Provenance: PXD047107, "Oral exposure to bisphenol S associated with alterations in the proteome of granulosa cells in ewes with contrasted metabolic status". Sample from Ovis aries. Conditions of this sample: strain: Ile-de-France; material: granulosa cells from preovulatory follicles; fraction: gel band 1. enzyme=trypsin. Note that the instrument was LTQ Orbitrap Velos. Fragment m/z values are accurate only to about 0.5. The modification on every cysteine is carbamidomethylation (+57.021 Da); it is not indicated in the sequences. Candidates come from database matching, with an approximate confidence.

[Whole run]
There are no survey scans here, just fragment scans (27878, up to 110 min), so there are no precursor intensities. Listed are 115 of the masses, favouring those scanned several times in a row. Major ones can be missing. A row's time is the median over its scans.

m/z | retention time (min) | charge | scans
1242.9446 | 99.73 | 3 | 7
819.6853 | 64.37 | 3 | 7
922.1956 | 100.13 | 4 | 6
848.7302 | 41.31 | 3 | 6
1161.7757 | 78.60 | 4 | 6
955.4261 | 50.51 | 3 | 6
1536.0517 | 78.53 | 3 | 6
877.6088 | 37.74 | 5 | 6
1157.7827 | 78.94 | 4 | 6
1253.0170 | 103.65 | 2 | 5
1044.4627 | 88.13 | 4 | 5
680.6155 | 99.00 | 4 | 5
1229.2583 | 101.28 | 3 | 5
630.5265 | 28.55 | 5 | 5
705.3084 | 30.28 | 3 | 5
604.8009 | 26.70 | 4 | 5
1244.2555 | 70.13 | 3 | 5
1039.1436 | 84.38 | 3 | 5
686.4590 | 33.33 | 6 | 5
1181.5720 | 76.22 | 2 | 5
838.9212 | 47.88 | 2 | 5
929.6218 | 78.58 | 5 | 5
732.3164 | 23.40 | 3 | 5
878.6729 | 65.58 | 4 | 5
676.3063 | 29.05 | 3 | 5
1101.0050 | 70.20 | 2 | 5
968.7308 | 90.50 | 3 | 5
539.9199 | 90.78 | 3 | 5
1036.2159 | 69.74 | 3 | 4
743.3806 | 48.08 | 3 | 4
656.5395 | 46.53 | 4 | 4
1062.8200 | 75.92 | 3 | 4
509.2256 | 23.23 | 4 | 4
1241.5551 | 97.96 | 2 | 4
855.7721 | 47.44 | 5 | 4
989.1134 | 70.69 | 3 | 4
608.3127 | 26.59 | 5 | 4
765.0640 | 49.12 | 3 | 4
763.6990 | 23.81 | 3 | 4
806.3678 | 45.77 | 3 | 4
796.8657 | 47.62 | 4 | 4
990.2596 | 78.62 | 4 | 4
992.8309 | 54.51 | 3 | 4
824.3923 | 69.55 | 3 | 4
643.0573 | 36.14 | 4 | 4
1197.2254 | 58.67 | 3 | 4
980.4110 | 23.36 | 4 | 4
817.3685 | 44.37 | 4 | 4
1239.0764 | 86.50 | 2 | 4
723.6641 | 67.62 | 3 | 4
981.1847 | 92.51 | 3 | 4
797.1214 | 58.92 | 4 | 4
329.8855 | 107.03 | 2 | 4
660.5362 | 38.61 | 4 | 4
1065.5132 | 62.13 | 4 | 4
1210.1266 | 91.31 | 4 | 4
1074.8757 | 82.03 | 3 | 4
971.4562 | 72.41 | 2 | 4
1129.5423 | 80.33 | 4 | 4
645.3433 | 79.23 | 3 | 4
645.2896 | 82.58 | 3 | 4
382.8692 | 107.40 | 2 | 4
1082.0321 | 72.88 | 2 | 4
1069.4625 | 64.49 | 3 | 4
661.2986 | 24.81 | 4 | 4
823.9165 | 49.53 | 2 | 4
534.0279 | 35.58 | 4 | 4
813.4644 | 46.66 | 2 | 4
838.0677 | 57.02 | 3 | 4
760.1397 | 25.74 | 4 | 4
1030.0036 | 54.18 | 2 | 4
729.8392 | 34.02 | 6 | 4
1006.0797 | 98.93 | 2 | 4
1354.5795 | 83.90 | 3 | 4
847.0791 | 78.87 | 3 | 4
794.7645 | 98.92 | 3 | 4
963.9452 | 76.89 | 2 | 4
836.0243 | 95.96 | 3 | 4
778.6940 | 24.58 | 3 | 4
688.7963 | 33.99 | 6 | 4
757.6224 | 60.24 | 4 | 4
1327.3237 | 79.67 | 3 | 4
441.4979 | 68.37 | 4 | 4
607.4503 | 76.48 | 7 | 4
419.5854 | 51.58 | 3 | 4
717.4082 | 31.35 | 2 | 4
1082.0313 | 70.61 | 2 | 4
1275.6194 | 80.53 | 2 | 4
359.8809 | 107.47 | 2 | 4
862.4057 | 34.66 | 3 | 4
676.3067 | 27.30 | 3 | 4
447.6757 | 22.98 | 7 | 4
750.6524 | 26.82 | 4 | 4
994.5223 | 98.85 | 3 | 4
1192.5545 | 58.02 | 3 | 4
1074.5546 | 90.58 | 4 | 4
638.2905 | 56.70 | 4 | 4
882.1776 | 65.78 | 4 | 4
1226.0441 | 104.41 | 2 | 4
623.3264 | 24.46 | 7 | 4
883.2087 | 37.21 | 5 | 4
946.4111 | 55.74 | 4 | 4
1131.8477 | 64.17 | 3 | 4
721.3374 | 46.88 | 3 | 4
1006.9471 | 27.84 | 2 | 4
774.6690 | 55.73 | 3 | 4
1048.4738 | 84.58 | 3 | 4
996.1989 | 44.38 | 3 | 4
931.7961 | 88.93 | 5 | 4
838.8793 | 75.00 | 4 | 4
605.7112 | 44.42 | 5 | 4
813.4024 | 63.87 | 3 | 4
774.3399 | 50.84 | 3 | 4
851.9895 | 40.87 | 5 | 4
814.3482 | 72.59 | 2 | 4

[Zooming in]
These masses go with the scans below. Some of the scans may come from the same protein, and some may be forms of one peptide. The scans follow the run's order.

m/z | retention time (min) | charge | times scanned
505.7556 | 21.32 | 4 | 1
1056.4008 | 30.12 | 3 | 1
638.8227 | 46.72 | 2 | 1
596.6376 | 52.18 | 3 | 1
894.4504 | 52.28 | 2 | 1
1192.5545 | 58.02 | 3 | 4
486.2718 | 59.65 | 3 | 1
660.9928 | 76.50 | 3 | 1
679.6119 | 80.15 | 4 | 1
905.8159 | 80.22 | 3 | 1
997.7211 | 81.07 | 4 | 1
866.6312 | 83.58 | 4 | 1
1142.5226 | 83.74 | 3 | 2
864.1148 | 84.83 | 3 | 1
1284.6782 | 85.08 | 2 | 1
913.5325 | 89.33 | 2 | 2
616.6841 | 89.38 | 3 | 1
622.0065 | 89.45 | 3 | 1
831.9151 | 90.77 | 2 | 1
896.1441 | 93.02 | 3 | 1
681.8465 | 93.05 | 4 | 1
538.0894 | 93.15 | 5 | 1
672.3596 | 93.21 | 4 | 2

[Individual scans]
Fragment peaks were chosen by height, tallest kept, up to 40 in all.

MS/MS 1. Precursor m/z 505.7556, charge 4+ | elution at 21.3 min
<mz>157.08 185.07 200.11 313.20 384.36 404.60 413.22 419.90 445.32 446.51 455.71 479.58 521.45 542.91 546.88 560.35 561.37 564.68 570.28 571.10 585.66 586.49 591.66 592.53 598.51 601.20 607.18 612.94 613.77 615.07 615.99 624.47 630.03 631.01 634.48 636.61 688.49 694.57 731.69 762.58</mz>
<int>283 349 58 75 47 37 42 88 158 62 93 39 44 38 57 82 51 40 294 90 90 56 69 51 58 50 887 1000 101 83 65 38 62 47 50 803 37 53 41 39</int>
First choice: LAQALHEM[Oxidation]REQHDAQVK (firm, 99%)
Peak labels:
612.94  y15+++
636.61  y16+++
185.07  b2+
570.28  y14+++
157.08  a2+ or b3++
445.32  y4+
455.71  b8++
419.90  y10+++
560.35  y5+
313.20  b3+
446.51  y4+ isotope
598.51  b10++
634.48  b6+
384.36  b4+
762.58  y12++

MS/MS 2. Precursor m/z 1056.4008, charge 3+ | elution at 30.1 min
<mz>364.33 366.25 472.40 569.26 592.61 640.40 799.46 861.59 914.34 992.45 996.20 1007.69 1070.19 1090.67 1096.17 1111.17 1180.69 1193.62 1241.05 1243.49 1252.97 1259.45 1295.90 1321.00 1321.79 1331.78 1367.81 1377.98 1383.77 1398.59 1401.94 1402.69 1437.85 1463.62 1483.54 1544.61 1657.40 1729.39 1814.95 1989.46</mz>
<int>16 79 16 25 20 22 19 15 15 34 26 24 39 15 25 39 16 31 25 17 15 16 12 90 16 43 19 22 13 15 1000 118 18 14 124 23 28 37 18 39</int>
First choice: DYSEPGDDDDSDSDAEECTVIGVSEDMSK (tentative, 60%)
Peak labels:
1401.94  b26++ or y26++
366.25  b3+
1193.62  y22-H2O++

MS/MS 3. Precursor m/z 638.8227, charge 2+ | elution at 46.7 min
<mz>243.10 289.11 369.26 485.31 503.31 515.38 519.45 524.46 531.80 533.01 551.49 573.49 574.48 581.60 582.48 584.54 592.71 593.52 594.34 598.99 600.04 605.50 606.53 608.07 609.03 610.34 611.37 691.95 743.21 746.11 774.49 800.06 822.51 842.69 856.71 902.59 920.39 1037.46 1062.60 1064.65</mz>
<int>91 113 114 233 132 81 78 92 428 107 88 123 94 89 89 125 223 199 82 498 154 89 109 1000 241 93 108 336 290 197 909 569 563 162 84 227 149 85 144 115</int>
First choice: unknown

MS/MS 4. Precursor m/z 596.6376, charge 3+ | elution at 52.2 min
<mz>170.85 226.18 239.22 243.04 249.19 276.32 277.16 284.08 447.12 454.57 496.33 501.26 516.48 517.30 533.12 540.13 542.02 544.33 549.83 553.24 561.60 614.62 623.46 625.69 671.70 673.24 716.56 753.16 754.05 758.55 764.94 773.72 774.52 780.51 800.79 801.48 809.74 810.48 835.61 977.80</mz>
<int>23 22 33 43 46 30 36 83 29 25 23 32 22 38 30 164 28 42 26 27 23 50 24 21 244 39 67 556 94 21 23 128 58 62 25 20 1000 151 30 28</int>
First choice: AVLYNYQEEEFKVR (good, 90%)
Peak labels:
809.74  y12++
753.16  y11++
671.70  y10++
540.13  y12+++
284.08  b3+
544.33  b5-NH3+
447.12  b4+

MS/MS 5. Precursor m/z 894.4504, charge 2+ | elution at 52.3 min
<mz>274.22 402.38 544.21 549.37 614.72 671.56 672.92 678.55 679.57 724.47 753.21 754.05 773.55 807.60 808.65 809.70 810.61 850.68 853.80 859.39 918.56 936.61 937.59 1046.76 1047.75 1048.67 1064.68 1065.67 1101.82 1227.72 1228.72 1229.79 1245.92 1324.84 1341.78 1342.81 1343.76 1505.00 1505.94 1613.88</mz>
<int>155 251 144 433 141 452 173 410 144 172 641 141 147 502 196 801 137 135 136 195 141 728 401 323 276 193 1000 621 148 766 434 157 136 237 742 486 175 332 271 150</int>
Same neutral mass as scan 4, in a different charge state and at about the same time. The peaks in common include that scan's y10++, y11++ and y12++.
First choice: AVLYNYQEEEFKVR (firm, 99%)
Peak labels:
1064.68  y8+
809.70  y12++
1227.72  y9+
1341.78  y10+
936.61  y7+
753.21  y11++
1065.67  y8+ isotope
807.60  y6+
1342.81  y10+ isotope
671.56  y10++
1228.72  y9+ isotope
549.37  y4+
678.55  y5+
937.59  y7+ isotope
1505.00  y11+
1505.94  y11+ isotope
402.38  y3+
1324.84  y10-NH3+
808.65  y6+ isotope
859.39  y13++
724.47  b6+
274.22  y2+
1613.88  b13+
679.57  y5+ isotope
614.72  y9++
918.56  y7-H2O+

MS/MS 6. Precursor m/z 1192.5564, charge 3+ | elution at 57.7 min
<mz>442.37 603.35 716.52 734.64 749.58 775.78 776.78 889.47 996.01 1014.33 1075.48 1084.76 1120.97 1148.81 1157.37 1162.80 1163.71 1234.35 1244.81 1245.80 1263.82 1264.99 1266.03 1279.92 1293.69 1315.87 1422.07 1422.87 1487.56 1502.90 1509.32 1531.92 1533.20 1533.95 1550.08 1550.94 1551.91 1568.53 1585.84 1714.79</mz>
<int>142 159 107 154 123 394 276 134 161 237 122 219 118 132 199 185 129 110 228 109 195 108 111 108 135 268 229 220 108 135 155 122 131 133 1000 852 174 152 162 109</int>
First choice: unknown

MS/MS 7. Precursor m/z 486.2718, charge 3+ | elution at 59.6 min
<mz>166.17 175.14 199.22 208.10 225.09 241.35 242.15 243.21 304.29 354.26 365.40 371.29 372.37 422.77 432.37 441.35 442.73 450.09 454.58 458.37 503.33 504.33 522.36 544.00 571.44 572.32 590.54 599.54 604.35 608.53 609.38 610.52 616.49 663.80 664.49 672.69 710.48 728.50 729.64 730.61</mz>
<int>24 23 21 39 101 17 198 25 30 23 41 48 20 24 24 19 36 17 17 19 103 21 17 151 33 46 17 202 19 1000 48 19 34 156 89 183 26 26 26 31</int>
First choice: IQELEDLLAKER (firm, 99%)
Peak labels:
608.53  y10++
599.54  y10-H2O++ or y5-NH3+
242.15  b2+
672.69  y11++
663.80  y11-H2O++ or y11-NH3++
544.00  y9++
503.33  y4+
371.29  b3+
616.49  y5+
304.29  y2+
710.48  b6-H2O+
729.64  y6+
728.50  b6+
432.37  y3+
422.77  y7++
354.26  b3-NH3+
175.14  y1+

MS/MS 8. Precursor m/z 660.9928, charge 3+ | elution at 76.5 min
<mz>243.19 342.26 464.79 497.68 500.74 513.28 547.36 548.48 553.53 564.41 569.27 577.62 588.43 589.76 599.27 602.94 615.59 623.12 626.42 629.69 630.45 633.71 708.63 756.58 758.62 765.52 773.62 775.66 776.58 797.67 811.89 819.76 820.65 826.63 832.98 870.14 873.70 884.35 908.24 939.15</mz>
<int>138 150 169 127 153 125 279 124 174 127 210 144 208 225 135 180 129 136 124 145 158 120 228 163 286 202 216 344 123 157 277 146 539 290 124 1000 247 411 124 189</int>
First choice: NQVQEVSWHDVAGWLGR (fair, 70%)
Peak labels:
870.14  y15++
820.65  y14++
758.62  y7+
873.70  y8+
588.43  y5+
756.58  y13++
342.26  b3+
243.19  b2+
599.27  b5+ or y10++

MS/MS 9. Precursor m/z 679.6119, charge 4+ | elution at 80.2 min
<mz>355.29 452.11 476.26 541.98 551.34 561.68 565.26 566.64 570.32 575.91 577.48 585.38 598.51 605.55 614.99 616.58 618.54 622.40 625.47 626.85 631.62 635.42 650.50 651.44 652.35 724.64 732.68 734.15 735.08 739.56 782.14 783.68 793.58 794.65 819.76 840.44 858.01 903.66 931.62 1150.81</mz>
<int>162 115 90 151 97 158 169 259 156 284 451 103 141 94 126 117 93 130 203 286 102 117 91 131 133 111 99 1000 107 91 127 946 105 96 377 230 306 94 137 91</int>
First choice: GSDPVNPEKLLVITVATAETEGYRR (firm, 99%)
Peak labels:
734.15  y13++
783.68  y14++
577.48  y10++
819.76  y22+++
858.01  y23+++
626.85  y11++
575.91  b11++
840.44  y15++
625.47  b12++
570.32  b6+
541.98  y9++
782.14  b15++
616.58  b12-H2O++
452.11  y12+++
732.68  b14++
551.34  y4+
903.66  b18++
1150.81  b11+
476.26  y3-H2O+

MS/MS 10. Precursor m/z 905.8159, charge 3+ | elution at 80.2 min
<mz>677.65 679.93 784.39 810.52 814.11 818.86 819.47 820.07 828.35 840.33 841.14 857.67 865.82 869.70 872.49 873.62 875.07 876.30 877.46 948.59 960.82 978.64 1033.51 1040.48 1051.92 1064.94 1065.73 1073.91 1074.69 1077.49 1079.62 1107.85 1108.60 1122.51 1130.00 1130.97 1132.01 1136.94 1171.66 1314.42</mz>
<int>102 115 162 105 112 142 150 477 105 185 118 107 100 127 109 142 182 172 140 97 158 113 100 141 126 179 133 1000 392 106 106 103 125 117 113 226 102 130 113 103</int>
First choice: GSDPVNPEKLLVITVATAETEGYRR (good, 90%)
Peak labels:
1073.91  y19++
1130.97  y20++
840.33  y15++
960.82  y17++
677.65  y12++

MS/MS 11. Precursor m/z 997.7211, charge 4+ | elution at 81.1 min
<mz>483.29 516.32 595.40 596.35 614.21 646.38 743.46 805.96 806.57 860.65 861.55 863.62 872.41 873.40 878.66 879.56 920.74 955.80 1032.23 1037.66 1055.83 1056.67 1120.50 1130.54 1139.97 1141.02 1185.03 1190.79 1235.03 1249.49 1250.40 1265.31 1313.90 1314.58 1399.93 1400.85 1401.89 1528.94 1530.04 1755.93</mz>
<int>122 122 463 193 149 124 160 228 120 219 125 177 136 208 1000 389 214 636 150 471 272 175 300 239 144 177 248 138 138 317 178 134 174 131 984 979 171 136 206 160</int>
First choice: STVFKTTIPEEEEEEEEAAEVAVEEELFHQQGAPR (good, 90%)
Peak labels:
878.66  b8+
955.80  y17++
1037.66  y27+++
879.56  b8+ isotope
1249.49  y22++
1120.50  y20++
1055.83  y19++
1185.03  y21++
805.96  y14++
1313.90  y23++
1139.97  b20++
646.38  b6-H2O+

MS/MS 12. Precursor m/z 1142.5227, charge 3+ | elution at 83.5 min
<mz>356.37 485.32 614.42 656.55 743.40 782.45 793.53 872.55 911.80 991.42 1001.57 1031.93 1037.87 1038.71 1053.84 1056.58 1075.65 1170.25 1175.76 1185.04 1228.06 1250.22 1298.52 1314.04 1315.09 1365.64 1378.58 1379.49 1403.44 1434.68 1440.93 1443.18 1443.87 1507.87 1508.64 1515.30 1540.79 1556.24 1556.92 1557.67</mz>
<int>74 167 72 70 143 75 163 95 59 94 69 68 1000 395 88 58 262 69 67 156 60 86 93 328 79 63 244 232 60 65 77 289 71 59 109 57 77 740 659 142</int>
Compared with scan 11, this peptide measures about 562.31 Da lighter. The peaks in common include that scan's y21++, y23++ and y27+++.
First choice: TTIPEEEEEEEEAAEVAVEEELFHQQGAPR (good, 90%)
Peak labels:
1037.87  y27+++
1314.04  y23++
1075.65  y28+++
1378.58  y24++
793.53  y7+
1185.04  y21++
991.42  y18++
1298.52  b11-H2O+
1053.84  y9+
1440.93  y12+
782.45  b7-H2O+
656.55  y6+
1175.76  y21-H2O++

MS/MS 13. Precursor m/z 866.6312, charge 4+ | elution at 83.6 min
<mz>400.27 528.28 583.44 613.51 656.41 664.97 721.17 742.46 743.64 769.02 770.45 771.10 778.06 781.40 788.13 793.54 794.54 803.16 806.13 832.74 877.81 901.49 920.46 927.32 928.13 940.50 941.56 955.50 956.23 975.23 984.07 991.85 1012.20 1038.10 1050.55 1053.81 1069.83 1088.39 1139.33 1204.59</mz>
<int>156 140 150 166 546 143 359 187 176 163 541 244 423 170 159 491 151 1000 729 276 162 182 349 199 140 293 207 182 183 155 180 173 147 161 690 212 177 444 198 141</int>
Against scan 12, this peptide measures about 37.95 Da heavier. The peaks in common include scan 12's y6+, y7+ and y9+. Moved by the same mass, divided by the ion's charge: that scan's y27+++ to 1050.55.
First choice: TTIPEEEEEEEEAAEVAVEEELFHQQGAPR with a potassium ion in place of a proton (+37.956 Da) (unlocalised) (good, 90%)
Peak labels:
803.16  y21+++
806.13  y14++
1050.55  y27+++
656.41  y6+
770.45  y13++
793.54  y7+
778.06  b13++
721.17  y12++
940.50  y8+
1053.81  y9+
941.56  y8+ isotope
927.32  b16++
1139.33  y20++
901.49  a8+
955.50  y17++
877.81  b15++
400.27  y4+
975.23  y25+++
794.54  y7+ isotope
528.28  y5+

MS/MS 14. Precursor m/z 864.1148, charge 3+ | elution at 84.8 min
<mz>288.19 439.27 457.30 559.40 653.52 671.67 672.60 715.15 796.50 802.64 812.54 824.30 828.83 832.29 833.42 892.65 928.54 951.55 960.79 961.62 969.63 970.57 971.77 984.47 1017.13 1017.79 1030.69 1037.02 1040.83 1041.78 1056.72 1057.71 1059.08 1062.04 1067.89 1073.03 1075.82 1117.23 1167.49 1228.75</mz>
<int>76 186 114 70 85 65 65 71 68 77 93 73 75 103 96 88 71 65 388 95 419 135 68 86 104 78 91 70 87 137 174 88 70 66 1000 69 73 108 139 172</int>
First choice: no reliable match

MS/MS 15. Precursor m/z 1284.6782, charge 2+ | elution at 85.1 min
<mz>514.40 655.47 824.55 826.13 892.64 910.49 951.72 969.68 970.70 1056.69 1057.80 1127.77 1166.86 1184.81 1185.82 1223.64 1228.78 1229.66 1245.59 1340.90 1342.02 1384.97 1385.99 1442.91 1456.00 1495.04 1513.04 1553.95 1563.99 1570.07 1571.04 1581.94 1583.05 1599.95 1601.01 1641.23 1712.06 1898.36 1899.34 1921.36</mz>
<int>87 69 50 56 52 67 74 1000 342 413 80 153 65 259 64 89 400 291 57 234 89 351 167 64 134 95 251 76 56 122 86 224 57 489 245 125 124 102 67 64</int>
First choice: AGQTVTIWAANAGVTASPPTDLIWK (good, 90%)
Peak labels:
969.68  y8+
1599.95  b17+
1056.69  y9+
1228.78  y11+
1384.97  y13+
970.70  y8+ isotope
1229.66  y11+ isotope
1184.81  b12+
1513.04  b16+
1601.01  b17+ isotope
1340.90  b14+
1581.94  b17-H2O+
1385.99  y13+ isotope
1127.77  y10+
1456.00  y14+
1641.23  y16+
1712.06  y17+
1570.07  y15+
1898.36  y18+
1495.04  b16-H2O+
1342.02  b14+ isotope
1571.04  y15+ isotope
1057.80  y9+ isotope
951.72  y8-H2O+
655.47  y12-H2O++
1899.34  y18+ isotope
1166.86  b12-H2O+
1185.82  b12+ isotope

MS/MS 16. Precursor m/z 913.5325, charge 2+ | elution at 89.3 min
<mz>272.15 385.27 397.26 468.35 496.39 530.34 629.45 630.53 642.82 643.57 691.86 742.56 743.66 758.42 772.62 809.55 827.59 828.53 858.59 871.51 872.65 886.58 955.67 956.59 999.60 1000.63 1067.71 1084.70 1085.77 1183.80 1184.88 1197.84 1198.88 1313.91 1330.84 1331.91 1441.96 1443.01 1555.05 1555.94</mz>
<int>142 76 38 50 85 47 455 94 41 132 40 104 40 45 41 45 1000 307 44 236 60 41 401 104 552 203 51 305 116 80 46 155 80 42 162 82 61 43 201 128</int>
First choice: VLLAVFVEQPTPFLPR (firm, 99%)
Peak labels:
827.59  y7+
999.60  b9+
629.45  y5+
955.67  y8+
828.53  y7+ isotope
1084.70  y9+
871.51  b8+
1000.63  b9+ isotope
1555.05  b14+
1330.84  y11+
1197.84  b11+
272.15  y2+
643.57  b6+
1555.94  b14+ isotope
1085.77  y9+ isotope
742.56  b7+
956.59  y8+ isotope
630.53  y5+ isotope
496.39  b5+
1331.91  y11+ isotope
1183.80  y10+
1198.88  b11+ isotope
385.27  y3+
1441.96  b13+
872.65  b8+ isotope
1067.71  y9-NH3+
468.35  a5+
1184.88  y10+ isotope
809.55  y7-H2O+
1443.01  b13+ isotope
1313.91  y11-NH3+
743.66  b7+ isotope
397.26  b4+

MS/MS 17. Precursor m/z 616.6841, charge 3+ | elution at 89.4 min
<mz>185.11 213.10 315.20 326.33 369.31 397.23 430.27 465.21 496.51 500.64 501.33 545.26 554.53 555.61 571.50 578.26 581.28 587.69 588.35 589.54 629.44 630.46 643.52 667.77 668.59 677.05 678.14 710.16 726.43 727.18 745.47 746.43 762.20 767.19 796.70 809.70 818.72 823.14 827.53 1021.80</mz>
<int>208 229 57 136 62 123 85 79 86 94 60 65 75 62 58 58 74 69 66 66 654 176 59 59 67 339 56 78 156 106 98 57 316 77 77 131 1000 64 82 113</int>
First choice: VLLAVFVEQPTPFLPR + a sodium ion in place of a proton (+21.982 Da) (site open) (tentative, 40%)
Peak labels:
818.72  y14++
629.44  y5+
677.05  y11++
762.20  y13++
213.10  b2+
185.11  a2+
630.46  y5+ isotope
726.43  y12++
326.33  b3+
809.70  y14-H2O++ or y7-H2O+
397.23  b4+
1021.80  b9+
496.51  b5+
827.53  y7+
369.31  a4+
643.52  b6+
315.20  y5++

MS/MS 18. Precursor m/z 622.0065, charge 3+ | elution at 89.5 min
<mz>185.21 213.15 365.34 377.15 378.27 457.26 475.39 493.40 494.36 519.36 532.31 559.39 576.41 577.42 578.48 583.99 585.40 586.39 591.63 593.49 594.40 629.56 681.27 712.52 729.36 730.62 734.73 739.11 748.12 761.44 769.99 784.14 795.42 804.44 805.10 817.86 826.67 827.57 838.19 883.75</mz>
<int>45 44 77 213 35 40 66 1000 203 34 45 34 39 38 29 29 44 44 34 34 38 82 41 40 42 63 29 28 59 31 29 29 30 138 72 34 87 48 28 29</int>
First choice: VLLAVFVEQPTPFLPR and a calcium ion in place of two protons (+37.947 Da), position not fixed by the fragments (tentative, 40%)
Peak labels:
826.67  y14++
629.56  y5+
730.62  y6+
532.31  y4+
185.21  a2+
213.15  b2+
712.52  y6-H2O+
519.36  b9++
734.73  y12++
769.99  y13++

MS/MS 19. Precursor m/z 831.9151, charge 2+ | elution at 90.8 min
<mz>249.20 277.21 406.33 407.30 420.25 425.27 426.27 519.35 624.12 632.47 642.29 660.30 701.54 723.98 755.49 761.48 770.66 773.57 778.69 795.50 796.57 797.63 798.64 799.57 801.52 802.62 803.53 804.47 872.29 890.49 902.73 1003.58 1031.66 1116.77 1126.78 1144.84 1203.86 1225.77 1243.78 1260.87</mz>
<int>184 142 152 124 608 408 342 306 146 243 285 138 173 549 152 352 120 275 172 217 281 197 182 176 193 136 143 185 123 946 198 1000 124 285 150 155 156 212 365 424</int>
First choice: SEWGSLLEELVSEGK (firm, 99%)
Peak labels:
1003.58  y9+
890.49  y8+
420.25  y4+
723.98  y13++
1260.87  y12+
1243.78  b11+
761.48  y7+
519.35  y5+
1116.77  y10+
642.29  b6-H2O+
773.57  b7+
632.47  y6+
1225.77  b11-H2O+
902.73  b8+
1203.86  y11+
1144.84  b10+
755.49  b7-H2O+
1126.78  b10-H2O+
660.30  b6+
1031.66  b9+

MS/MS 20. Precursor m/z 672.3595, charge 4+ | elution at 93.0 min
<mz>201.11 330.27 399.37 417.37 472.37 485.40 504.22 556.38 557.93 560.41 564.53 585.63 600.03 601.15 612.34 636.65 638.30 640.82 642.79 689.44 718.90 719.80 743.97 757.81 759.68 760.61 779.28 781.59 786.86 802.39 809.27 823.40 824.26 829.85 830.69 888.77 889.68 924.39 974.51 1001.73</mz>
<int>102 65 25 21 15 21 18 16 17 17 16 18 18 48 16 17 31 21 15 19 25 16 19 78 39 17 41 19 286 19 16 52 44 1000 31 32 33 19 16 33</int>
First choice: SLESDLEDLKDQIAQLEASLAAAKK (firm, 99%)
Peak labels:
829.85  y23+++
786.86  y22+++
201.11  b2+
757.81  y21+++
330.27  b3+
601.15  y12++
779.28  y15++
759.68  y8+
889.68  b8+
1001.73  y10+
888.77  y9+
760.61  y8+ isotope

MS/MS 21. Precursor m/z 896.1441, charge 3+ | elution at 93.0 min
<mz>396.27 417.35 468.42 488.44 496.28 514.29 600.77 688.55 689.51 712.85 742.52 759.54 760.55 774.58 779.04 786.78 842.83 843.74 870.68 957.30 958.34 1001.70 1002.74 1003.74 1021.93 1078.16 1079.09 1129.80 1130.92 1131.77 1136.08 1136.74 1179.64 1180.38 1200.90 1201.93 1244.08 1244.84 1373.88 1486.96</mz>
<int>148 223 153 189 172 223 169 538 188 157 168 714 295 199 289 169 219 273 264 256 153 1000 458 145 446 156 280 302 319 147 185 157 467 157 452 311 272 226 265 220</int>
The same neutral mass as scan 20, in a different charge state and at about the same time. The peaks in common include scan 20's y8+, y10+, y15++ and y22+++.
First choice: SLESDLEDLKDQIAQLEASLAAAKK (firm, 99%)
Peak labels:
1001.70  y10+
759.54  y8+
688.55  y7+
1002.74  y10+ isotope
1200.90  y12+
1021.93  y19++
1130.92  b10+
1201.93  y12+ isotope
1129.80  y11+
760.55  y8+ isotope
779.04  y15++
1244.08  y23++
1373.88  b12+
870.68  y9-H2O+
957.30  y18++
417.35  y4+ or b4+
1486.96  b13+
774.58  b7+
488.44  y5+
689.51  y7+ isotope
786.78  y22+++
742.52  y8-NH3+
1078.16  y20++
1131.77  b10+ isotope

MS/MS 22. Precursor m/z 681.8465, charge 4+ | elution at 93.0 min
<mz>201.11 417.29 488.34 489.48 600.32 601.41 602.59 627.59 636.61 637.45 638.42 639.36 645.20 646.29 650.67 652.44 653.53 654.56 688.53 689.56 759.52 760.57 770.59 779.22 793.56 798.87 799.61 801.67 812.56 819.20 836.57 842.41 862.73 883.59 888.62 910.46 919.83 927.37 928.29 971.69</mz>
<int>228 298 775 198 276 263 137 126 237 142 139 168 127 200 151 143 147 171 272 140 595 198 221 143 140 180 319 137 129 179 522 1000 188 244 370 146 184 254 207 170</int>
Against scan 21, this peptide measures about 37.95 Da heavier. The peaks in common include that scan's y5+, y7+, y8+ and y15++.
First choice: SLESDLEDLKDQIAQLEASLAAAKK + a calcium ion in place of two protons (+37.947 Da) (site open) (good, 90%)
Peak labels:
842.41  y23+++
488.34  y5+
759.52  y8+
888.62  y9+
417.29  y4+
688.53  y7+
927.37  b8+
201.11  b2+
489.48  y5+ isotope
760.57  y8+ isotope
862.73  b15++
779.22  y15++
689.56  y7+ isotope

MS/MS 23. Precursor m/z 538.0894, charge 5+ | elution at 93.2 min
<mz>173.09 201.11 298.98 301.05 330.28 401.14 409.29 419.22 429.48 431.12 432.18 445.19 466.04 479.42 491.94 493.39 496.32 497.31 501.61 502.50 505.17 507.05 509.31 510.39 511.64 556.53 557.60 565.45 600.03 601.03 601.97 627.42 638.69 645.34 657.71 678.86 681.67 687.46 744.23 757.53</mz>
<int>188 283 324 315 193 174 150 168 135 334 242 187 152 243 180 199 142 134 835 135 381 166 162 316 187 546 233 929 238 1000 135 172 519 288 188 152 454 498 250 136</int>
The same neutral mass as scan 20, in a different charge state and at about the same time. The peaks in common include that scan's b2+, b3+ and y12++.
First choice: SLESDLEDLKDQIAQLEASLAAAKK (firm, 99%)
Peak labels:
601.03  y12++
565.45  y11++
638.69  y18+++
687.46  b12++
681.67  y19+++
645.34  b6+
201.11  b2+
744.23  b13++
330.28  b3+
173.09  a2+
657.71  y13++
401.14  y12+++

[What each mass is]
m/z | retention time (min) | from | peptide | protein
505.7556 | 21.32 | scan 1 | LAQALHEM[Oxidation]REQHDAQVK | Lamin-B1 (A0A6P3E4M2)
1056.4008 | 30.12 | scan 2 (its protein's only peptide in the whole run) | DYSEPGDDDDSDSDAEECTVIGVSEDMSK (uncertain) | DNTTIP2, if the peptide is right (rests on one peptide)
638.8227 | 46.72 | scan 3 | unknown | -
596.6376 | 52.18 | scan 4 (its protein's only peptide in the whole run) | AVLYNYQEEEFKVR | Uncharacterized protein (A0AC11BZ43) (rests on one peptide)
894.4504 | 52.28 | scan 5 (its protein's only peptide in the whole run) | AVLYNYQEEEFKVR | Uncharacterized protein (A0AC11BZ43) (rests on one peptide)
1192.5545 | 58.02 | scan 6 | unknown | -
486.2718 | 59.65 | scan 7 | IQELEDLLAKER | Lamin-B1 (A0A6P3E4M2)
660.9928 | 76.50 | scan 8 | NQVQEVSWHDVAGWLGR (uncertain) | PFKL, if the peptide is right
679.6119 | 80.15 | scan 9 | GSDPVNPEKLLVITVATAETEGYRR | PLOD3
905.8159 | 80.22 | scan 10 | GSDPVNPEKLLVITVATAETEGYRR | PLOD3
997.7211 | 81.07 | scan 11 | STVFKTTIPEEEEEEEEAAEVAVEEELFHQQGAPR | Lamin-B1 (A0A6P3E4M2)
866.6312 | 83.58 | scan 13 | TTIPEEEEEEEEAAEVAVEEELFHQQGAPR with a potassium ion in place of a proton (+37.956 Da) (unlocalised) | Lamin-B1 (A0A6P3E4M2)
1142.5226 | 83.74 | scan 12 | TTIPEEEEEEEEAAEVAVEEELFHQQGAPR | Lamin-B1 (A0A6P3E4M2)
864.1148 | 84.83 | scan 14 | unknown | -
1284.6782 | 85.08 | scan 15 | AGQTVTIWAANAGVTASPPTDLIWK | Lamin-B1 (A0A6P3E4M2)
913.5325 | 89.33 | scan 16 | VLLAVFVEQPTPFLPR | PLOD3
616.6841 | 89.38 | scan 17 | VLLAVFVEQPTPFLPR plus a sodium ion in place of a proton (+21.982 Da), site not determined (only a guess) | PLOD3, if the peptide is right
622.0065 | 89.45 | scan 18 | VLLAVFVEQPTPFLPR + a calcium ion in place of two protons (+37.947 Da) (site open) (only a guess) | PLOD3, if the peptide is right
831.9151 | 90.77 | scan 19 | SEWGSLLEELVSEGK | PFKL
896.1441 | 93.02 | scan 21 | SLESDLEDLKDQIAQLEASLAAAKK | Lamin-B1 (A0A6P3E4M2)
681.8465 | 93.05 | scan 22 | SLESDLEDLKDQIAQLEASLAAAKK + a calcium ion in place of two protons (+37.947 Da) (site open) | Lamin-B1 (A0A6P3E4M2)
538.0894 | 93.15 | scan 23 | SLESDLEDLKDQIAQLEASLAAAKK | Lamin-B1 (A0A6P3E4M2)
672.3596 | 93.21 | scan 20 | SLESDLEDLKDQIAQLEASLAAAKK | Lamin-B1 (A0A6P3E4M2)

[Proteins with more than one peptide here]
- Scans 1, 7, 11, 12, 13, 15, 20, 21, 22 and 23: 6 peptides of Lamin-B1 (JEQ12_016559, A0A6P3E4M2). These scans cover residues 158-182, 242-258, 321-332, 492-516 and 543-577 of its 586 residues.
- Scans 9, 10 and 16: 2 peptides of Procollagen-lysine,2-oxoglutarate 5-dioxygenase 3 (PLOD3, A0AC11CMN8). These scans cover residues 43-67 and 311-326 of its 751 residues. Scans 17 and 18 may belong here too.